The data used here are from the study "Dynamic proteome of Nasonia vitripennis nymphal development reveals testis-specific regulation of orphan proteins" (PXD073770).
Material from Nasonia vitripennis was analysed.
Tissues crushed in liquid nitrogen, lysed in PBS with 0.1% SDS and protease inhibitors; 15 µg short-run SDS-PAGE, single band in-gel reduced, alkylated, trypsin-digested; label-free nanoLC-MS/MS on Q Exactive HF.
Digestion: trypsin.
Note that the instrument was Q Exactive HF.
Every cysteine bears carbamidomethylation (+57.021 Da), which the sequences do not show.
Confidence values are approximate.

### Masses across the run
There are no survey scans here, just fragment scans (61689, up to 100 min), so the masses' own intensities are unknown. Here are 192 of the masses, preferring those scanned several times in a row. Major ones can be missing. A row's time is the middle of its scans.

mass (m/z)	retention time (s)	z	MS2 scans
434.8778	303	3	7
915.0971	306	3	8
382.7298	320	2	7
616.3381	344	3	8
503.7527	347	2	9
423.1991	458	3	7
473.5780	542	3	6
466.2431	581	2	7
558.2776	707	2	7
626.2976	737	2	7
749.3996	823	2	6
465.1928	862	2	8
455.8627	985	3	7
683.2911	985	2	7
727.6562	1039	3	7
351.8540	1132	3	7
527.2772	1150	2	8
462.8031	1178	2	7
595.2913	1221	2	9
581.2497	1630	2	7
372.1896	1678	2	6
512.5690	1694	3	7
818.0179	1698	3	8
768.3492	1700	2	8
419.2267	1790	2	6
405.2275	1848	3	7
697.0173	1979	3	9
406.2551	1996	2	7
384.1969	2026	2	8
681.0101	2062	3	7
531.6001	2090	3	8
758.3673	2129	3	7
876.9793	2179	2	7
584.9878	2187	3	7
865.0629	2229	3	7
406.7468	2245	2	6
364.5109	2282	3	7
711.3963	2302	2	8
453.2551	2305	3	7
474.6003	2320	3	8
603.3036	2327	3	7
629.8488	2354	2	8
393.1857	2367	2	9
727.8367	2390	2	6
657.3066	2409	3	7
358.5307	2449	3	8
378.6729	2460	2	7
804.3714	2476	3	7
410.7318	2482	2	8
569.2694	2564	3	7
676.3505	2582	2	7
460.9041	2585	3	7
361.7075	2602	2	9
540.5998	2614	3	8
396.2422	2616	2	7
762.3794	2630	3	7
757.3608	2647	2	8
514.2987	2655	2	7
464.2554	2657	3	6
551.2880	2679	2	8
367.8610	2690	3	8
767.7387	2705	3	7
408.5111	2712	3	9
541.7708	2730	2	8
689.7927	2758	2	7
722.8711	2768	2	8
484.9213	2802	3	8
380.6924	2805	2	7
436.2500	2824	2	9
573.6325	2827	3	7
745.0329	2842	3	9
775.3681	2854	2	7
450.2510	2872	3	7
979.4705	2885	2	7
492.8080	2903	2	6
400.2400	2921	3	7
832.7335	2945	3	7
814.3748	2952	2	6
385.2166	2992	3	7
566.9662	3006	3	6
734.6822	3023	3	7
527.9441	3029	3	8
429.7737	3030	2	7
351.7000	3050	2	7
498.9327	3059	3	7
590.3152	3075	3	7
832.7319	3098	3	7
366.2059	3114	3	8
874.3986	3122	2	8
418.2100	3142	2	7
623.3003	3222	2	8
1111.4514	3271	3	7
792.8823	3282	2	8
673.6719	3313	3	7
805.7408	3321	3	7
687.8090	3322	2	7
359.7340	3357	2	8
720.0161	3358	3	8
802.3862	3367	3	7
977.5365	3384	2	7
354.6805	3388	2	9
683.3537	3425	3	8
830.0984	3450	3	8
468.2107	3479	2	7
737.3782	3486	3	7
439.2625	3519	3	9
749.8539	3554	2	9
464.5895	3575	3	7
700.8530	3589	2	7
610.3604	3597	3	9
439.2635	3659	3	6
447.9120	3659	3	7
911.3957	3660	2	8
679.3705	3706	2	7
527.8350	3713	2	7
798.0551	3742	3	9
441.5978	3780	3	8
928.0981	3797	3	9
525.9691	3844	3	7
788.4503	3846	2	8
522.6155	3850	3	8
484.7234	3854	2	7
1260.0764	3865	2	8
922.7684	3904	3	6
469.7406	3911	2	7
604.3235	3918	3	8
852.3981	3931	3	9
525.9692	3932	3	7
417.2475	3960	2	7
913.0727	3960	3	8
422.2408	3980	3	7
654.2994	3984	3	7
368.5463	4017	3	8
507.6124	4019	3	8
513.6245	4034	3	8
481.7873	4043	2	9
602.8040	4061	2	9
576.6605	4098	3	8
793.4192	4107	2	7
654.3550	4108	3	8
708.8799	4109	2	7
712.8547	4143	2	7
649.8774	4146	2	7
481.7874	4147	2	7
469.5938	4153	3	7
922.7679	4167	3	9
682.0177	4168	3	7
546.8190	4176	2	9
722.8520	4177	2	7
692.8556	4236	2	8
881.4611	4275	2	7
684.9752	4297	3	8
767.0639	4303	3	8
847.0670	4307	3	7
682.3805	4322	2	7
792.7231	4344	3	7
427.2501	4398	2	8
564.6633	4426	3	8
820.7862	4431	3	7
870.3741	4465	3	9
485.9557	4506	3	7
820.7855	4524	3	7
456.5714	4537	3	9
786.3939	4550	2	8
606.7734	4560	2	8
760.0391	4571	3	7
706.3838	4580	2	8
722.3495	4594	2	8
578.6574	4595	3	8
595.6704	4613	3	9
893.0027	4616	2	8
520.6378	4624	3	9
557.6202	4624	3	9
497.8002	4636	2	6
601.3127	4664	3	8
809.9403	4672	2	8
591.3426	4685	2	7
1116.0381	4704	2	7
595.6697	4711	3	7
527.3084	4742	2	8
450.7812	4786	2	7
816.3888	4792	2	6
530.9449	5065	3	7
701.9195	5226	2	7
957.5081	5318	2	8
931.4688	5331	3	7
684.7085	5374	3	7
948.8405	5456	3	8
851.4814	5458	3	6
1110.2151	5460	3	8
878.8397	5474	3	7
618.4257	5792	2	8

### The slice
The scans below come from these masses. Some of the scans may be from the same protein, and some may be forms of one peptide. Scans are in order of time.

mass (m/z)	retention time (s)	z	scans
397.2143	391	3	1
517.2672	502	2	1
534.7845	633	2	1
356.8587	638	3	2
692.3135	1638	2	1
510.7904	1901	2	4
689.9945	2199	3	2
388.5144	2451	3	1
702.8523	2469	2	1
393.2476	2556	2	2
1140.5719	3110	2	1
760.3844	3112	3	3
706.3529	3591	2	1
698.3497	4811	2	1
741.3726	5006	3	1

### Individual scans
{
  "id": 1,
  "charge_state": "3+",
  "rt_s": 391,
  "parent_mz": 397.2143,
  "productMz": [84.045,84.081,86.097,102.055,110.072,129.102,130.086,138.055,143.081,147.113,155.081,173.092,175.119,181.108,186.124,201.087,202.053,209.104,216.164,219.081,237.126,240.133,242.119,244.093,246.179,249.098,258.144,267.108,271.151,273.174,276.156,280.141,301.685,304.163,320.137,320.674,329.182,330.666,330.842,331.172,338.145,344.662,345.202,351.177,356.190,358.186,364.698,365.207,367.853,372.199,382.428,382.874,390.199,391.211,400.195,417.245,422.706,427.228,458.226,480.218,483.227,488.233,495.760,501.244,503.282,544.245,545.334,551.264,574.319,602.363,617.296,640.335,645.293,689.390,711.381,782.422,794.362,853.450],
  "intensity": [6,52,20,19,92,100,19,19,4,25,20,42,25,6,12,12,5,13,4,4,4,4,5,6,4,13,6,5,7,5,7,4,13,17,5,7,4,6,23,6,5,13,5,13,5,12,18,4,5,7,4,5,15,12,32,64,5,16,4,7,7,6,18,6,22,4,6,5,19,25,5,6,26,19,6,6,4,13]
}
Possible peptides: {"RNETSGKLER": "very high"}
Protein: Trehalose-6-phosphate synthase (100120006, A0A7M7IZH9)
Marked peaks: [(175.119, "y_1"), (304.163, "y_2"), (417.245, "y_3"), (545.334, "y_4"), (273.174, "y_4^2+"), (602.363, "y_5"), (301.685, "y_5^2+"), (689.390, "y_6"), (345.202, "y_6^2+"), (271.151, "b_2"), (400.195, "b_3"), (501.244, "b_4"), (645.293, "b_6"), (483.227, "b_4-H2O"), (242.119, "b_4-H2O^2+"), (372.199, "a_3"), (617.296, "a_6"), (391.211, "precursor-H2O^3+"), (84.045, "imm(E-H2O)"), (84.081, "imm(K-NH3)"), (86.097, "imm(L/I)"), (102.055, "imm(E)")]
Probably mixed in: AEHAAAHINEK (3+), giving y_1 147.113, b_2 201.087, y_2 276.156, b_3 338.145, y_3 390.199, b_5 480.218, y_4 503.282, y_6 711.381, y_7 782.422, y_8 853.450

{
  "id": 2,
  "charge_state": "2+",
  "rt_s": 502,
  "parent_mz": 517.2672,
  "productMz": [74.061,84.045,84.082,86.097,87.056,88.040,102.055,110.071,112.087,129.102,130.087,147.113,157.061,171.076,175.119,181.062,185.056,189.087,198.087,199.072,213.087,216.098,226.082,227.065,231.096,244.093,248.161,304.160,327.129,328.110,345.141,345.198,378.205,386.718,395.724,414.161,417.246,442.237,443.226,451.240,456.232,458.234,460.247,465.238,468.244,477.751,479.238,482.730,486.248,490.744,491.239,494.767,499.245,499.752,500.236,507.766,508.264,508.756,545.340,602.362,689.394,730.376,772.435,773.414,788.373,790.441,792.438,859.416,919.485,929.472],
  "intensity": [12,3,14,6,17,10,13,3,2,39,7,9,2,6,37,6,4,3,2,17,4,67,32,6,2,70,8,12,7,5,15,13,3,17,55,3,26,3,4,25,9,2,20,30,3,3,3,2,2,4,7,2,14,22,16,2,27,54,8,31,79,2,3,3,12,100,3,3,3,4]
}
Against scan 1, the neutral mass is about 156.10 Da lighter. The peaks in common include scan 1's y_1, y_2, y_3, y_4, y_5, y_6 and y_6^2+. Shifted by that mass: that scan's b_3 to 244.093 (b_2 here), b_4 to 345.141 (b_3 here).
Possible peptides: {"NETSGKLER": "very high"}
Protein: Trehalose-6-phosphate synthase (100120006, A0A7M7IZH9)
Marked peaks: [(175.119, "y_1"), (304.160, "y_2"), (417.246, "y_3"), (545.340, "y_4"), (602.362, "y_5"), (689.394, "y_6"), (345.198, "y_6^2+"), (790.441, "y_7"), (395.724, "y_7^2+"), (919.485, "y_8"), (460.247, "y_8^2+"), (244.093, "b_2"), (345.141, "b_3"), (730.376, "b_7"), (859.416, "b_8"), (772.435, "y_7-H2O"), (773.414, "y_7-NH3"), (386.718, "y_7-H2O^2+"), (451.240, "y_8-H2O^2+"), (226.082, "b_2-H2O"), (227.065, "b_2-NH3"), (327.129, "b_3-H2O"), (328.110, "b_3-NH3"), (414.161, "b_4-H2O"), (87.056, "a_1"), (216.098, "a_2"), (508.264, "precursor-H2O^2+"), (508.756, "precursor-NH3^2+"), (171.076, "TS-H2O internal"), (189.087, "TS internal"), (213.087, "ET-H2O internal"), (231.096, "ET internal"), (74.061, "imm(T)"), (84.045, "imm(E-H2O)"), (84.082, "imm(K-NH3)"), (86.097, "imm(L/I)"), (102.055, "imm(E)"), (112.087, "imm(R-NH3)")]

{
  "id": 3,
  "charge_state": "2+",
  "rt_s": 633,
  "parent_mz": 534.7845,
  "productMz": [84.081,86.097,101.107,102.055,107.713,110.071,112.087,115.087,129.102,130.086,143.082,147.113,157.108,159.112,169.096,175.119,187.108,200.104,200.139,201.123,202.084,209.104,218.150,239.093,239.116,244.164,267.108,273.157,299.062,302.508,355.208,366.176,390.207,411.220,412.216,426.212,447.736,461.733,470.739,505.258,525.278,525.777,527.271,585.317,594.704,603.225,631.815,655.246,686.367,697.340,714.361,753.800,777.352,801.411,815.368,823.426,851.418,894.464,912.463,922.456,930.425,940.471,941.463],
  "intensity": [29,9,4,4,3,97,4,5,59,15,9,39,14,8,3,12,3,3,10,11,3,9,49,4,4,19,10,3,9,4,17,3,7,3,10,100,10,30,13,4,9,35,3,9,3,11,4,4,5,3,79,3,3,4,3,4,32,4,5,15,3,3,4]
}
Possible peptides: {"RPSMIEHAK": "very high"}
Protein: Trehalose-6-phosphate synthase (100120006, A0A7M7IZH9)
Marked peaks: [(147.113, "y_1"), (218.150, "y_2"), (355.208, "y_3"), (912.463, "y_8"), (585.317, "b_5"), (714.361, "b_6"), (851.418, "b_7"), (426.212, "b_7^2+"), (922.456, "b_8"), (461.733, "b_8^2+"), (129.102, "y_1-H2O"), (130.086, "y_1-NH3"), (200.139, "y_2-H2O"), (201.123, "y_2-NH3"), (686.367, "a_6"), (823.426, "a_7"), (894.464, "a_8"), (525.777, "precursor-H2O^2+"), (209.104, "HA internal"), (267.108, "EH internal"), (84.081, "imm(K-NH3)"), (86.097, "imm(L/I)"), (101.107, "imm(K)"), (102.055, "imm(E)"), (110.071, "imm(H)"), (112.087, "imm(R-NH3)")]

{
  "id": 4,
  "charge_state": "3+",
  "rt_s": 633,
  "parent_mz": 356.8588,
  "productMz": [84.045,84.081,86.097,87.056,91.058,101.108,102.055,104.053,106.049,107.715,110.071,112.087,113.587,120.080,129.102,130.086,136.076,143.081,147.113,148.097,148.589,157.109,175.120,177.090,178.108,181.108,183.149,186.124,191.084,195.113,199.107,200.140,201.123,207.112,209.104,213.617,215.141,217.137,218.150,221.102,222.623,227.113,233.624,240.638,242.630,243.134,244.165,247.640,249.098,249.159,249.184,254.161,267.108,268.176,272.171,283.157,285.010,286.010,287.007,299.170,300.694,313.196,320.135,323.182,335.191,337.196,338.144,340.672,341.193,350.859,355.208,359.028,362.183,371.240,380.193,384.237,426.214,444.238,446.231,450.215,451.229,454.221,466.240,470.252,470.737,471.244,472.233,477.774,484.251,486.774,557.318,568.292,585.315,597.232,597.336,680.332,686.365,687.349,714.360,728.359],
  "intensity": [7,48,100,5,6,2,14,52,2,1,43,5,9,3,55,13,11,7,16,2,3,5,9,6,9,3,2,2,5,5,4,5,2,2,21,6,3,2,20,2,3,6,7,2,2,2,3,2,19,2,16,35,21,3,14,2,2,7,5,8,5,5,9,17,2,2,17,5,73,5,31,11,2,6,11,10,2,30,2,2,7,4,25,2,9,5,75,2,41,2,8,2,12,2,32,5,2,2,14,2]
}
The same neutral mass as scan 3, at another charge and at about the same time. Recurring here: scan 3's b_5, b_6, b_7^2+, y_1, y_2 and y_3.
Possible peptides: {"RPSMIEHAK": "very high"}
Protein: Trehalose-6-phosphate synthase (100120006, A0A7M7IZH9)
Marked peaks: [(147.113, "y_1"), (218.150, "y_2"), (355.208, "y_3"), (178.108, "y_3^2+"), (484.251, "y_4"), (242.630, "y_4^2+"), (597.336, "y_5"), (299.170, "y_5^2+"), (254.161, "b_2"), (341.193, "b_3"), (472.233, "b_4"), (585.315, "b_5"), (714.360, "b_6"), (426.214, "b_7^2+"), (129.102, "y_1-H2O"), (130.086, "y_1-NH3"), (200.140, "y_2-H2O"), (201.123, "y_2-NH3"), (337.196, "y_3-H2O"), (466.240, "y_4-H2O"), (233.624, "y_4-H2O^2+"), (323.182, "b_3-H2O"), (454.221, "b_4-H2O"), (568.292, "b_5-NH3"), (313.196, "a_3"), (444.238, "a_4"), (557.318, "a_5"), (686.365, "a_6"), (350.859, "precursor-H2O^3+"), (181.108, "HA-CO internal"), (209.104, "HA internal"), (215.141, "IE-CO internal"), (243.134, "IE internal"), (249.098, "EH-H2O internal"), (267.108, "EH internal"), (320.135, "EHA-H2O internal"), (338.144, "EHA internal"), (362.183, "IEH-H2O internal"), (380.193, "IEH internal"), (451.229, "IEHA internal"), (84.045, "imm(E-H2O)"), (84.081, "imm(K-NH3)"), (86.097, "imm(L/I)"), (101.108, "imm(K)"), (102.055, "imm(E)"), (104.053, "imm(M)"), (110.071, "imm(H)"), (112.087, "imm(R-NH3)")]

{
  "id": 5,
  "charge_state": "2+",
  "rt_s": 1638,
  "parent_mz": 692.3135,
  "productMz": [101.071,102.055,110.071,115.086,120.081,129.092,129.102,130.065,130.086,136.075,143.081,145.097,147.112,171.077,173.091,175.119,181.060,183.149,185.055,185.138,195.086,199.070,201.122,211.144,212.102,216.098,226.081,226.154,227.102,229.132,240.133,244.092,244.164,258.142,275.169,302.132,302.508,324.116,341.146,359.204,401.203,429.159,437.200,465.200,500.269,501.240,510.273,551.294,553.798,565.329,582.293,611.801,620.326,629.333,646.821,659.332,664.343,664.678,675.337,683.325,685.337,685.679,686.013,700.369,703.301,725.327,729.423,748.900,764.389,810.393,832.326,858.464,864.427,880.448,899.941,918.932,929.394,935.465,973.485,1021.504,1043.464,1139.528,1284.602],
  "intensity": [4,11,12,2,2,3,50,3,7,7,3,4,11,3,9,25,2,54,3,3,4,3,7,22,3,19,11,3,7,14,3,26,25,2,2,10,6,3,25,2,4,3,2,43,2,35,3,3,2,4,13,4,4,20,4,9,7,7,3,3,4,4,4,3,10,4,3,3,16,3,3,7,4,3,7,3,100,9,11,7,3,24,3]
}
Possible peptides: {"NEPIPESDPNDR via the M+1 peak": "very high"}
Protein: Trehalose-6-phosphate synthase (100120006, A0A7M7IZH9)
Marked peaks: [(175.119, "y_1"), (501.240, "y_4"), (703.301, "y_6"), (929.394, "y_8"), (465.200, "y_8^2+"), (1139.528, "y_10"), (244.092, "b_2"), (341.146, "b_3"), (226.081, "b_2-H2O"), (324.116, "b_3-NH3"), (437.200, "b_4-NH3"), (216.098, "a_2"), (429.159, "PESD internal"), (102.055, "imm(E)")]

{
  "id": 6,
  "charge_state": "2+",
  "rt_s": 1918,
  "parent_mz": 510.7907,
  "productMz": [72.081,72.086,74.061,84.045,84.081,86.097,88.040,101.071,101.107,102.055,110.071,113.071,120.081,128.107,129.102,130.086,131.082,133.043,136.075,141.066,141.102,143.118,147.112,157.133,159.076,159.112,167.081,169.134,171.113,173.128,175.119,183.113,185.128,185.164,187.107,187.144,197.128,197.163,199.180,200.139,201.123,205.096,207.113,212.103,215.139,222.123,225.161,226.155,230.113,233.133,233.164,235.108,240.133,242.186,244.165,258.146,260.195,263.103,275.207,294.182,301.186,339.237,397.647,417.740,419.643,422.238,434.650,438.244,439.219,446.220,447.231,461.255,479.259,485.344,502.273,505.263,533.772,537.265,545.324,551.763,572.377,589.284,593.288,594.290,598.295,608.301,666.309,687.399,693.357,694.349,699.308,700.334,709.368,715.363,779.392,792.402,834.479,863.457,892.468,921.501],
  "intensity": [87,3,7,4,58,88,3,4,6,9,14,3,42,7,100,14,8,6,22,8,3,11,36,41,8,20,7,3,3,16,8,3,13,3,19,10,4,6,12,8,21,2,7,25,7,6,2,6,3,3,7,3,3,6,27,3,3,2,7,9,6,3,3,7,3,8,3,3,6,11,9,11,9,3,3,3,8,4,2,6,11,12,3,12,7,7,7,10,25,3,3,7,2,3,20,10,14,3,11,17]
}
Possible peptides: {"KLIEDAGFK": "very high"}
Protein: Trehalose-6-phosphate synthase (100120006, A0A7M7IZH9)
Marked peaks: [(147.112, "y_1"), (294.182, "y_2"), (422.238, "y_4"), (537.265, "y_5"), (666.309, "y_6"), (779.392, "y_7"), (892.468, "y_8"), (242.186, "b_2"), (129.102, "y_1-H2O"), (130.086, "y_1-NH3"), (225.161, "b_2-NH3"), (101.107, "a_1"), (502.273, "precursor-NH3^2+"), (84.045, "imm(E-H2O)"), (84.081, "imm(K-NH3)"), (86.097, "imm(L/I)"), (88.040, "imm(D)"), (102.055, "imm(E)"), (120.081, "imm(F)")]
Probably mixed in: VSFDSPIKK (2+), giving b_2 187.107, y_2 275.207, y_4 485.344, y_5 572.377, y_6 687.399, y_8 921.501

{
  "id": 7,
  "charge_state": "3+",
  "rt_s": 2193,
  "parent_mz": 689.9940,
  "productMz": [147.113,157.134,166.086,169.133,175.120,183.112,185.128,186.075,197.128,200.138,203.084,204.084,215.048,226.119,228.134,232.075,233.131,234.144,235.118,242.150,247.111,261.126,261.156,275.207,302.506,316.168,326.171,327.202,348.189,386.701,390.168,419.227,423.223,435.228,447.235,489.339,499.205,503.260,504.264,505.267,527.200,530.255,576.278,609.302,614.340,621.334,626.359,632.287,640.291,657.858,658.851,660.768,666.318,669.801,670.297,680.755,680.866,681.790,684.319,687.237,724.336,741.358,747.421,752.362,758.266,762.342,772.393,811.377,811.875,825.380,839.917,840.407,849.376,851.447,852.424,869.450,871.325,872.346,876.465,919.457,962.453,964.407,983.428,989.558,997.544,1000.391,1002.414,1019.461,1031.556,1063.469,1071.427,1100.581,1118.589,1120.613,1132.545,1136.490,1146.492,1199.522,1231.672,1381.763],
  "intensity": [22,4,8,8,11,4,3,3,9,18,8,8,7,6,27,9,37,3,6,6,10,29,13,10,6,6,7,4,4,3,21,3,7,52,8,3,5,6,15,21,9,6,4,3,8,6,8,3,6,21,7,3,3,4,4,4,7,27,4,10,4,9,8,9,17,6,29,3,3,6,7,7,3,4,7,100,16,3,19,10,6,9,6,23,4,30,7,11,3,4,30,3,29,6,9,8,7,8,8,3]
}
Possible peptides: {"ACSAHCAIEAKPPVEWNK": "very high"}
Protein: Trehalose-6-phosphate synthase (100120006, A0A7M7IZH9)
Marked peaks: [(147.113, "y_1"), (261.156, "y_2"), (447.235, "y_3"), (576.278, "y_4"), (772.393, "y_6"), (386.701, "y_6^2+"), (869.450, "y_7"), (435.228, "y_7^2+"), (997.544, "y_8"), (1381.763, "y_12"), (839.917, "y_14^2+"), (666.318, "y_17^3+"), (232.075, "b_2"), (527.200, "b_5"), (687.237, "b_6"), (758.266, "b_7"), (1000.391, "b_9"), (1071.427, "b_10"), (1199.522, "b_11"), (811.377, "b_15^2+"), (851.447, "y_7-H2O"), (852.424, "y_7-NH3"), (640.291, "b_12-NH3^2+"), (204.084, "a_2"), (499.205, "a_5"), (684.319, "precursor-NH3^3+"), (326.171, "PVE internal"), (423.223, "PPVE internal"), (609.302, "PPVEW internal"), (811.875, "b_15^2+ M+1")]
Probably mixed in: M(ox)LELEEETIKK (2+), giving b_2 261.126, y_2 275.207, b_3 390.168, y_4 489.339, y_6 747.421, y_7 876.465, y_9 1118.589, y_10 1231.672

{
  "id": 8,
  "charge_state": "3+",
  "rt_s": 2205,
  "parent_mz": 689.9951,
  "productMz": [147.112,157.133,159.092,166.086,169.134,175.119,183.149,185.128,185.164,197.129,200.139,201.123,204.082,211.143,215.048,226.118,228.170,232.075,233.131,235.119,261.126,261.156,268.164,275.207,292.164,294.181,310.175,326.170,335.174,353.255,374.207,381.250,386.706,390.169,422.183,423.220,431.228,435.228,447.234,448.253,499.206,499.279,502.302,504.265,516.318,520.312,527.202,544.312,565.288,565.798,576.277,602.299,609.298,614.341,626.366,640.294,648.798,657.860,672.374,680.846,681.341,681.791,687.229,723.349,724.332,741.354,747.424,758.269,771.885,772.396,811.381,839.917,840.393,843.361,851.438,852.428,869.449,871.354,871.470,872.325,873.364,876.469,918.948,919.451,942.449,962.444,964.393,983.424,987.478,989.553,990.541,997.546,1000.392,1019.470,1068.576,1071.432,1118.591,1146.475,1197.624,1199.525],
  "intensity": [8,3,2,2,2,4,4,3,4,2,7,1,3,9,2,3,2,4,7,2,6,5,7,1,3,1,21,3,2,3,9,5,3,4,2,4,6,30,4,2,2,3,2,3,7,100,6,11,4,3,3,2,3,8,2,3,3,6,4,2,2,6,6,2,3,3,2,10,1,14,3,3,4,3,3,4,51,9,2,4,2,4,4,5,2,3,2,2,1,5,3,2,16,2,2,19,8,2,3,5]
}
Same precursor as scan 7 and at about the same time. Shared peaks include scan 7's y_3, y_4, y_6, y_6^2+, y_7, y_7^2+, y_8 and y_14^2+.
Possible peptides: {"ACSAHCAIEAKPPVEWNK": "very high"}
Protein: Trehalose-6-phosphate synthase (100120006, A0A7M7IZH9)
Marked peaks: [(147.112, "y_1"), (261.156, "y_2"), (447.234, "y_3"), (576.277, "y_4"), (772.396, "y_6"), (386.706, "y_6^2+"), (869.449, "y_7"), (435.228, "y_7^2+"), (997.546, "y_8"), (499.279, "y_8^2+"), (1068.576, "y_9"), (1197.624, "y_10"), (839.917, "y_14^2+"), (918.948, "y_16^2+"), (232.075, "b_2"), (527.202, "b_5"), (687.229, "b_6"), (758.269, "b_7"), (871.354, "b_8"), (1000.392, "b_9"), (1071.432, "b_10"), (1199.525, "b_11"), (648.798, "b_12^2+"), (811.381, "b_15^2+"), (851.438, "y_7-H2O"), (852.428, "y_7-NH3"), (204.082, "a_2"), (499.206, "a_5"), (843.361, "a_8"), (294.181, "PPV internal"), (326.170, "PVE internal"), (423.220, "PPVE internal"), (609.298, "PPVEW internal"), (723.349, "PPVEWN internal"), (159.092, "imm(W)"), (919.451, "y_16^2+ M+1")]
Probably mixed in: M(ox)LELEEETIKK (2+), giving b_2 261.126, y_2 275.207, b_3 390.169, y_6 747.424, y_7 876.469, y_8 989.553, y_9 1118.591

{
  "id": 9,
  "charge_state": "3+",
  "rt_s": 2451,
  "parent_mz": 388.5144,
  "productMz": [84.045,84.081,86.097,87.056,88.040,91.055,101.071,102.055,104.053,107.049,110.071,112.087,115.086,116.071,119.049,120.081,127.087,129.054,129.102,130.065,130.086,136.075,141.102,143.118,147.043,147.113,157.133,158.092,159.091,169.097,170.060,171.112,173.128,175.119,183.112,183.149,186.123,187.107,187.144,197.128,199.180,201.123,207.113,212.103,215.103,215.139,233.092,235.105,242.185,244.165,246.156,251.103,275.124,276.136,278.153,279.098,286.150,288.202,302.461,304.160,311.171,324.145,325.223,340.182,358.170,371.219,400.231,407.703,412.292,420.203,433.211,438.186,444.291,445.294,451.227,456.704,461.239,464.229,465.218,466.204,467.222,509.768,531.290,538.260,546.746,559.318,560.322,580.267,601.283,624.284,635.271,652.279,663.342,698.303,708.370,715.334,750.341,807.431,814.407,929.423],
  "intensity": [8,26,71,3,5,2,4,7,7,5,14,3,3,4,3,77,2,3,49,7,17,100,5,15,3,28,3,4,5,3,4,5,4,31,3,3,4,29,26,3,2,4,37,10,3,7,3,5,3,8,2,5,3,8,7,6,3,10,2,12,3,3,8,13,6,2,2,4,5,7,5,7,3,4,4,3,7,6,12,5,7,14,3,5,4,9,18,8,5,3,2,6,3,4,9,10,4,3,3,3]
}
Possible peptides: {"AYDVNHWMK": "very high"}
Protein: Trehalose-6-phosphate synthase (100120006, A0A7M7IZH9)
Marked peaks: [(147.113, "y_1"), (278.153, "y_2"), (464.229, "y_3"), (601.283, "y_4"), (715.334, "y_5"), (358.170, "y_5^2+"), (814.407, "y_6"), (407.703, "y_6^2+"), (929.423, "y_7"), (465.218, "y_7^2+"), (546.746, "y_8^2+"), (235.105, "b_2"), (129.102, "y_1-H2O"), (130.086, "y_1-NH3"), (698.303, "y_5-NH3"), (456.704, "y_7-NH3^2+"), (207.113, "a_2"), (438.186, "NHW internal"), (466.204, "DVNH internal"), (84.081, "imm(K-NH3)"), (87.056, "imm(N)"), (88.040, "imm(D)"), (104.053, "imm(M)"), (110.071, "imm(H)"), (136.075, "imm(Y)"), (159.091, "imm(W)")]

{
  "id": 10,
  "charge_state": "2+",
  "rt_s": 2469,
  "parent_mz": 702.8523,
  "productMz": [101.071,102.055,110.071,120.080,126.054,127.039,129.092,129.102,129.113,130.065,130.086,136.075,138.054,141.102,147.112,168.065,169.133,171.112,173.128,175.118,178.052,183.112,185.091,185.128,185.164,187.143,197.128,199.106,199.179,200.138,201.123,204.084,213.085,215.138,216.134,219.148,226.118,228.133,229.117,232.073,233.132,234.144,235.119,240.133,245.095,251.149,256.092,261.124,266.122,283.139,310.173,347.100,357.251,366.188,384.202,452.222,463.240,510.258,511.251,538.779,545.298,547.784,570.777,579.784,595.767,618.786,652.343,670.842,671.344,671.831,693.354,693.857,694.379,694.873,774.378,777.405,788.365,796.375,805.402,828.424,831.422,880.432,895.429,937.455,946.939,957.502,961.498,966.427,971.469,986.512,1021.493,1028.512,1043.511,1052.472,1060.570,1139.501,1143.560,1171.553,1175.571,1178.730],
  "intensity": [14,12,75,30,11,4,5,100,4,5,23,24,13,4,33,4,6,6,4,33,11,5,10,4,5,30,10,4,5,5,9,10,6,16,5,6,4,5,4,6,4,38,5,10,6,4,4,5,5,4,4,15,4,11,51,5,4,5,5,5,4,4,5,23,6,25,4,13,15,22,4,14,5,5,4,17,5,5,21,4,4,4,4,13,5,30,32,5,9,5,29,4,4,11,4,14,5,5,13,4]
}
Possible peptides: {"FVHPM(ox)PAVFESK": "very high"}
Protein: Trehalose-6-phosphate synthase (100120006, A0A7M7IZH9)
Marked peaks: [(147.112, "y_1"), (234.144, "y_2"), (510.258, "y_4"), (777.405, "y_7"), (1021.493, "y_9"), (511.251, "y_9^2+"), (579.784, "y_10^2+"), (384.202, "b_3"), (796.375, "b_7"), (895.429, "b_8"), (1171.553, "b_10"), (129.102, "y_1-H2O"), (130.086, "y_1-NH3"), (216.134, "y_2-H2O"), (957.502, "y_9-CH4SO"), (547.784, "y_10-CH4SO^2+"), (570.777, "y_10-H2O^2+"), (366.188, "b_3-H2O"), (463.240, "b_4-H2O"), (219.148, "a_2"), (1143.560, "a_10"), (693.857, "precursor-H2O^2+"), (102.055, "imm(E)"), (110.071, "imm(H)"), (120.080, "imm(F)")]

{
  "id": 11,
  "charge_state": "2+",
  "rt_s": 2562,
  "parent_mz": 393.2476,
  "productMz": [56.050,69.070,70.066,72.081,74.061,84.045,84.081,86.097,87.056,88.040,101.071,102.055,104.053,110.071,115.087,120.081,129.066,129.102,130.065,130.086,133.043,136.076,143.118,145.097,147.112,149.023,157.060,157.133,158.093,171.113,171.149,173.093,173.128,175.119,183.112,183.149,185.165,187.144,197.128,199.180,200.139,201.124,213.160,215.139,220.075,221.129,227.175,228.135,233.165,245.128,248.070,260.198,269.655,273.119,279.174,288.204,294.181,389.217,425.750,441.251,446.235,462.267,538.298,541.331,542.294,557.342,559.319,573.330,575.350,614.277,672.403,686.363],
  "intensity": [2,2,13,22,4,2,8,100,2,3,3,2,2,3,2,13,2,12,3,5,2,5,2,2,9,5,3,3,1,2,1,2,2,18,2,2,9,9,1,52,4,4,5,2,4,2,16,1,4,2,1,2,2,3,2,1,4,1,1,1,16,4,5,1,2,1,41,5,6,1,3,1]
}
Possible peptides: {"IILGVDR": "very high"}
Protein: Trehalose-6-phosphate synthase (100120006, A0A7M7IZH9)
Marked peaks: [(175.119, "y_1"), (389.217, "y_3"), (446.235, "y_4"), (559.319, "y_5"), (672.403, "y_6"), (227.175, "b_2"), (158.093, "y_1-NH3"), (273.119, "y_2-NH3"), (542.294, "y_5-NH3"), (199.180, "a_2"), (143.118, "LG-CO internal"), (171.113, "LG internal"), (72.081, "imm(V)"), (86.097, "imm(L/I)"), (88.040, "imm(D)")]

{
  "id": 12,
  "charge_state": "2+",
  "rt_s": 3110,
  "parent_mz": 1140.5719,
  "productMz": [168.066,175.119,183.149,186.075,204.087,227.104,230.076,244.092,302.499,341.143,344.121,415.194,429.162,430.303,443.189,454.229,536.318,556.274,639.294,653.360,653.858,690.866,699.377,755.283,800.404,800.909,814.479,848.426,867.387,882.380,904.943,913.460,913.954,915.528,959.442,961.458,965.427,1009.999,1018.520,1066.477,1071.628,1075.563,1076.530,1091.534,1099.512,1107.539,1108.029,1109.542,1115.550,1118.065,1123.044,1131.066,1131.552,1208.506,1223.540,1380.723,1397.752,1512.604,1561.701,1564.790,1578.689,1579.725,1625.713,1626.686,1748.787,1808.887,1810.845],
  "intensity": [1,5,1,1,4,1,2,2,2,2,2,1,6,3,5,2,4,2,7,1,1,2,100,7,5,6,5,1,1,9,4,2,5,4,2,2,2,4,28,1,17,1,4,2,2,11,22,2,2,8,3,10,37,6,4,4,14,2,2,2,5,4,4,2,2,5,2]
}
Possible peptides: {"NEPIPESDPNDRTPTAGLLSR via the M+1 peak": "high"}
Protein: Trehalose-6-phosphate synthase (100120006, A0A7M7IZH9)
Marked peaks: [(175.119, "y_1"), (814.479, "y_8"), (915.528, "y_9"), (1071.628, "y_10"), (536.318, "y_10^2+"), (1397.752, "y_13"), (699.377, "y_13^2+"), (800.404, "y_15^2+"), (913.460, "y_17^2+"), (1018.520, "y_19^2+"), (244.092, "b_2"), (341.143, "b_3"), (454.229, "b_4"), (882.380, "b_8"), (1208.506, "b_11"), (1380.723, "y_13-NH3"), (690.866, "y_13-NH3^2+"), (1808.887, "y_17-NH3"), (904.943, "y_17-NH3^2+"), (1009.999, "y_19-NH3^2+"), (1131.066, "precursor-H2O^2+"), (1131.552, "precursor-NH3^2+"), (227.104, "EP internal"), (230.076, "ND internal"), (429.162, "PESD internal"), (639.294, "PIPESD internal"), (800.909, "y_15^2+ M+1"), (913.954, "y_17^2+ M+1")]

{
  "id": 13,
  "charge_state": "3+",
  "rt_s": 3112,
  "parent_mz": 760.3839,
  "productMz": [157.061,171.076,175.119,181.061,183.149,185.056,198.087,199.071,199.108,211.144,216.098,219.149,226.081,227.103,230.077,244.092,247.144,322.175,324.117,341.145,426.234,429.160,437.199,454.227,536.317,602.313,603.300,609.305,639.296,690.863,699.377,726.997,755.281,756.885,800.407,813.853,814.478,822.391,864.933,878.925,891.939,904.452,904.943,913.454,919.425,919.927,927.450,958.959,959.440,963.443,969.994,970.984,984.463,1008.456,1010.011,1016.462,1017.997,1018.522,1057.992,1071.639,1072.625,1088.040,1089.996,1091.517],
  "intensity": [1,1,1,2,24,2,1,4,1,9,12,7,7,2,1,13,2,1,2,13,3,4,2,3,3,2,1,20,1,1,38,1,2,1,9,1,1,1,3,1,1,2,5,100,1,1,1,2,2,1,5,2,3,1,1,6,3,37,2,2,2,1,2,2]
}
Possible peptides: {"NEPIPESDPNDRTPTAGLLSR": "very high"}
Protein: Trehalose-6-phosphate synthase (100120006, A0A7M7IZH9)
Marked peaks: [(175.119, "y_1"), (814.478, "y_8"), (536.317, "y_10^2+"), (699.377, "y_13^2+"), (756.885, "y_14^2+"), (800.407, "y_15^2+"), (864.933, "y_16^2+"), (913.454, "y_17^2+"), (969.994, "y_18^2+"), (1018.522, "y_19^2+"), (244.092, "b_2"), (341.145, "b_3"), (454.227, "b_4"), (690.863, "y_13-NH3^2+"), (904.452, "y_17-H2O^2+"), (904.943, "y_17-NH3^2+"), (1010.011, "y_19-NH3^2+"), (226.081, "b_2-H2O"), (324.117, "b_3-NH3"), (437.199, "b_4-NH3"), (216.098, "a_2"), (426.234, "a_4"), (183.149, "PI-CO internal"), (199.108, "TP internal"), (211.144, "PI internal"), (227.103, "EP internal"), (230.077, "ND internal"), (429.160, "PESD internal"), (639.296, "PIPESD internal")]

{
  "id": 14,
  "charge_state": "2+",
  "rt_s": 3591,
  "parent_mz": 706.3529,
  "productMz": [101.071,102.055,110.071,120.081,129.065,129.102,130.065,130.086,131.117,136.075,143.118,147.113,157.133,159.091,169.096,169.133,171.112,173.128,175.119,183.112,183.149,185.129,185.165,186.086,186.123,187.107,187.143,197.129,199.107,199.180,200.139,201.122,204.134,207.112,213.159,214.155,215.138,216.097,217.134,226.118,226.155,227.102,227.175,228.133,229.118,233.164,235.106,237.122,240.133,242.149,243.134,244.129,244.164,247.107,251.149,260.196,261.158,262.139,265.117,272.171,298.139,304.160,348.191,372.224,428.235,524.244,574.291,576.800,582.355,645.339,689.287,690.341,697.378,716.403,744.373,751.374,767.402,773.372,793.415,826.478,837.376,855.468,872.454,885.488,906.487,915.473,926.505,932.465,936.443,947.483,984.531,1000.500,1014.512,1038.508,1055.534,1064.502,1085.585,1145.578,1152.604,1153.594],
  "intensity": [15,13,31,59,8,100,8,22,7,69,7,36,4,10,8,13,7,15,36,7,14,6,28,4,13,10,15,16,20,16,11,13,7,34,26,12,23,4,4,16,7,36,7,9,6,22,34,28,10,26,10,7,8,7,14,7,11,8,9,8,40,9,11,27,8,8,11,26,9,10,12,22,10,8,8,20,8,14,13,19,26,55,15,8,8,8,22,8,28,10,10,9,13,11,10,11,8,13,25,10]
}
Possible peptides: {"SFLQVM(ox)GSLEER": "high"}
Protein: Trehalose-6-phosphate synthase (100120006, A0A7M7IZH9)
Marked peaks: [(175.119, "y_1"), (304.160, "y_2"), (690.341, "y_6"), (837.376, "y_7"), (936.443, "y_8"), (1064.502, "y_9"), (235.106, "b_2"), (348.191, "b_3"), (773.372, "y_7-CH4SO"), (1000.500, "y_9-CH4SO"), (524.244, "y_9-NH3^2+"), (207.112, "a_2"), (101.071, "imm(Q)"), (102.055, "imm(E)"), (120.081, "imm(F)")]
Probably mixed in: IFPEAPIAGDQVR (2+), giving b_2 261.158, y_5 574.291, y_8 855.468, y_9 926.505, y_11 1152.604

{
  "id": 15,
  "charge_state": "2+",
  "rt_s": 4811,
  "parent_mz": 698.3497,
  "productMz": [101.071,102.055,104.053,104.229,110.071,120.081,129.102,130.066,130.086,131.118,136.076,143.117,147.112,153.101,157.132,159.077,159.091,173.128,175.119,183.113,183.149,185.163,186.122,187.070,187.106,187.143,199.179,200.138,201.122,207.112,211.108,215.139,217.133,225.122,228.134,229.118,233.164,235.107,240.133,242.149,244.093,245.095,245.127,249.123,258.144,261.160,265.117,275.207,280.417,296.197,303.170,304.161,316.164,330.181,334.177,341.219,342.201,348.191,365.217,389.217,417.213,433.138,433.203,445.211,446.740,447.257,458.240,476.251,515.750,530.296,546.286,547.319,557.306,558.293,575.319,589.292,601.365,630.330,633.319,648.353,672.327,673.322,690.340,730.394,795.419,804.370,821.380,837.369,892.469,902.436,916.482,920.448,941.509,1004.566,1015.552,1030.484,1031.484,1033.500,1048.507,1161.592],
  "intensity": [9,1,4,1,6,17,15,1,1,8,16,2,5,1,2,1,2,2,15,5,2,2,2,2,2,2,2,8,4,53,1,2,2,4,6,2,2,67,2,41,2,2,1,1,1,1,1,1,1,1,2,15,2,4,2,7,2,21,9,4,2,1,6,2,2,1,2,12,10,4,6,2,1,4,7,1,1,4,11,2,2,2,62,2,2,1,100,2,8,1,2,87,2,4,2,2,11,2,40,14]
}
Against scan 14, this peptide measures about 16.01 Da lighter. The peaks in common include scan 14's b_2, b_3, y_1, y_2 and y_6. Shifted by that mass: that scan's y_7 to 821.380, y_8 to 920.448, y_9 to 1048.507.
Possible peptides: {"SFLQVMGSLEER": "very high"}
Protein: Trehalose-6-phosphate synthase (100120006, A0A7M7IZH9)
Marked peaks: [(175.119, "y_1"), (304.161, "y_2"), (433.203, "y_3"), (546.286, "y_4"), (633.319, "y_5"), (690.340, "y_6"), (821.380, "y_7"), (920.448, "y_8"), (1048.507, "y_9"), (1161.592, "y_10"), (235.107, "b_2"), (348.191, "b_3"), (476.251, "b_4"), (575.319, "b_5"), (672.327, "y_6-H2O"), (902.436, "y_8-H2O"), (1031.484, "y_9-NH3"), (515.750, "y_9-H2O^2+"), (330.181, "b_3-H2O"), (458.240, "b_4-H2O"), (557.306, "b_5-H2O"), (558.293, "b_5-NH3"), (207.112, "a_2"), (547.319, "a_5"), (173.128, "SL-CO internal"), (183.113, "SL-H2O internal"), (200.138, "QV-CO internal"), (201.122, "SL internal"), (228.134, "QV internal"), (233.164, "FL-CO internal"), (240.133, "GSL-H2O internal"), (242.149, "LQ internal"), (258.144, "GSL internal"), (261.160, "FL internal"), (341.219, "LQV internal"), (389.217, "FLQ internal"), (101.071, "imm(Q)"), (102.055, "imm(E)"), (104.053, "imm(M)"), (120.081, "imm(F)")]

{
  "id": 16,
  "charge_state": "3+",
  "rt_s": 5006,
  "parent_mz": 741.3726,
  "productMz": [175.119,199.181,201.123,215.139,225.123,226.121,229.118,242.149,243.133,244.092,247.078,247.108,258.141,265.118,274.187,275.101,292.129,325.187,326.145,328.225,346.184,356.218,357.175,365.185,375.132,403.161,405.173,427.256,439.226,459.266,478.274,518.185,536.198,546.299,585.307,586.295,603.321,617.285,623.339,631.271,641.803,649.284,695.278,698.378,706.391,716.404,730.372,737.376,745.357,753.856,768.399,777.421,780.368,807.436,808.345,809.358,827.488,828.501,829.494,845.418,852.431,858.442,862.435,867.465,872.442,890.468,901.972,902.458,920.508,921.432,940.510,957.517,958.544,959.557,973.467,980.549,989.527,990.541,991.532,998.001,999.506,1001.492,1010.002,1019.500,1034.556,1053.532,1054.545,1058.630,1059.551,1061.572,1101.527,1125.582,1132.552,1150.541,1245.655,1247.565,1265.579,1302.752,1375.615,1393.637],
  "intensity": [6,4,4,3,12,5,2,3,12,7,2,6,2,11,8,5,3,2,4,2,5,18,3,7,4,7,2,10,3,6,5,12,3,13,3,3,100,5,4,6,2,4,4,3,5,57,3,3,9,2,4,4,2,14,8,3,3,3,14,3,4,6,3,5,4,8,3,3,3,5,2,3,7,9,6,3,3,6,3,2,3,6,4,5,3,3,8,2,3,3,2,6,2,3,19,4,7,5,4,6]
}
Possible peptides: {"EYQDLKLEMDQLIGSINGR": "very high"}
Protein: Trehalose-6-phosphate synthase (100120006, A0A7M7IZH9)
Marked peaks: [(175.119, "y_1"), (346.184, "y_3"), (459.266, "y_4"), (546.299, "y_5"), (603.321, "y_6"), (716.404, "y_7"), (829.494, "y_8"), (536.198, "b_4"), (649.284, "b_5"), (890.468, "b_7"), (1019.500, "b_8"), (1150.541, "b_9"), (1265.579, "b_10"), (1393.637, "b_11"), (753.856, "b_12^2+"), (585.307, "y_6-H2O"), (586.295, "y_6-NH3"), (940.510, "y_9-NH3"), (1054.545, "y_10-H2O"), (275.101, "b_2-H2O"), (403.161, "b_3-H2O"), (518.185, "b_4-H2O"), (631.271, "b_5-H2O"), (872.442, "b_7-H2O"), (1001.492, "b_8-H2O"), (1132.552, "b_9-H2O"), (1247.565, "b_10-H2O"), (1375.615, "b_11-H2O"), (745.357, "b_12-NH3^2+"), (265.118, "a_2"), (201.123, "SI internal"), (215.139, "LE-CO internal"), (225.123, "LE-H2O internal"), (229.118, "DL internal"), (242.149, "QL internal"), (243.133, "LE internal"), (244.092, "QD internal"), (292.129, "YQ internal"), (357.175, "QDL internal"), (375.132, "MDQ internal")]

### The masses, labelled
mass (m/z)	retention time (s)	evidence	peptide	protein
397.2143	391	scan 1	RNETSGKLER	Trehalose-6-phosphate synthase (A0A7M7IZH9)
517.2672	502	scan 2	NETSGKLER	Trehalose-6-phosphate synthase (A0A7M7IZH9)
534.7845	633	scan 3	RPSMIEHAK	Trehalose-6-phosphate synthase (A0A7M7IZH9)
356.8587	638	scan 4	RPSMIEHAK	Trehalose-6-phosphate synthase (A0A7M7IZH9)
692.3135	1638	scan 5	NEPIPESDPNDR via the M+1 peak	Trehalose-6-phosphate synthase (A0A7M7IZH9)
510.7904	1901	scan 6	KLIEDAGFK	Trehalose-6-phosphate synthase (A0A7M7IZH9)
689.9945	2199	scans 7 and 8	ACSAHCAIEAKPPVEWNK	Trehalose-6-phosphate synthase (A0A7M7IZH9)
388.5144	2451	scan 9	AYDVNHWMK	Trehalose-6-phosphate synthase (A0A7M7IZH9)
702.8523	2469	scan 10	FVHPM(ox)PAVFESK	Trehalose-6-phosphate synthase (A0A7M7IZH9)
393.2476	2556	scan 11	IILGVDR	Trehalose-6-phosphate synthase (A0A7M7IZH9)
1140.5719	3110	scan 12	NEPIPESDPNDRTPTAGLLSR via the M+1 peak	Trehalose-6-phosphate synthase (A0A7M7IZH9)
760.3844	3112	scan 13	NEPIPESDPNDRTPTAGLLSR	Trehalose-6-phosphate synthase (A0A7M7IZH9)
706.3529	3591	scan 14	SFLQVM(ox)GSLEER	Trehalose-6-phosphate synthase (A0A7M7IZH9)
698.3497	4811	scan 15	SFLQVMGSLEER	Trehalose-6-phosphate synthase (A0A7M7IZH9)
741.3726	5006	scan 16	EYQDLKLEMDQLIGSINGR	Trehalose-6-phosphate synthase (A0A7M7IZH9)

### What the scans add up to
- Scans 1, 2, 3, 4, 5, 6, 7, 8, 9, 10, 11, 12, 13, 14, 15 and 16: 12 peptides of Trehalose-6-phosphate synthase (100120006, A0A7M7IZH9). These scans cover residues 26-35, 69-89, 294-300, 343-361, 474-494, 603-614 and 652-687 of its 798 residues.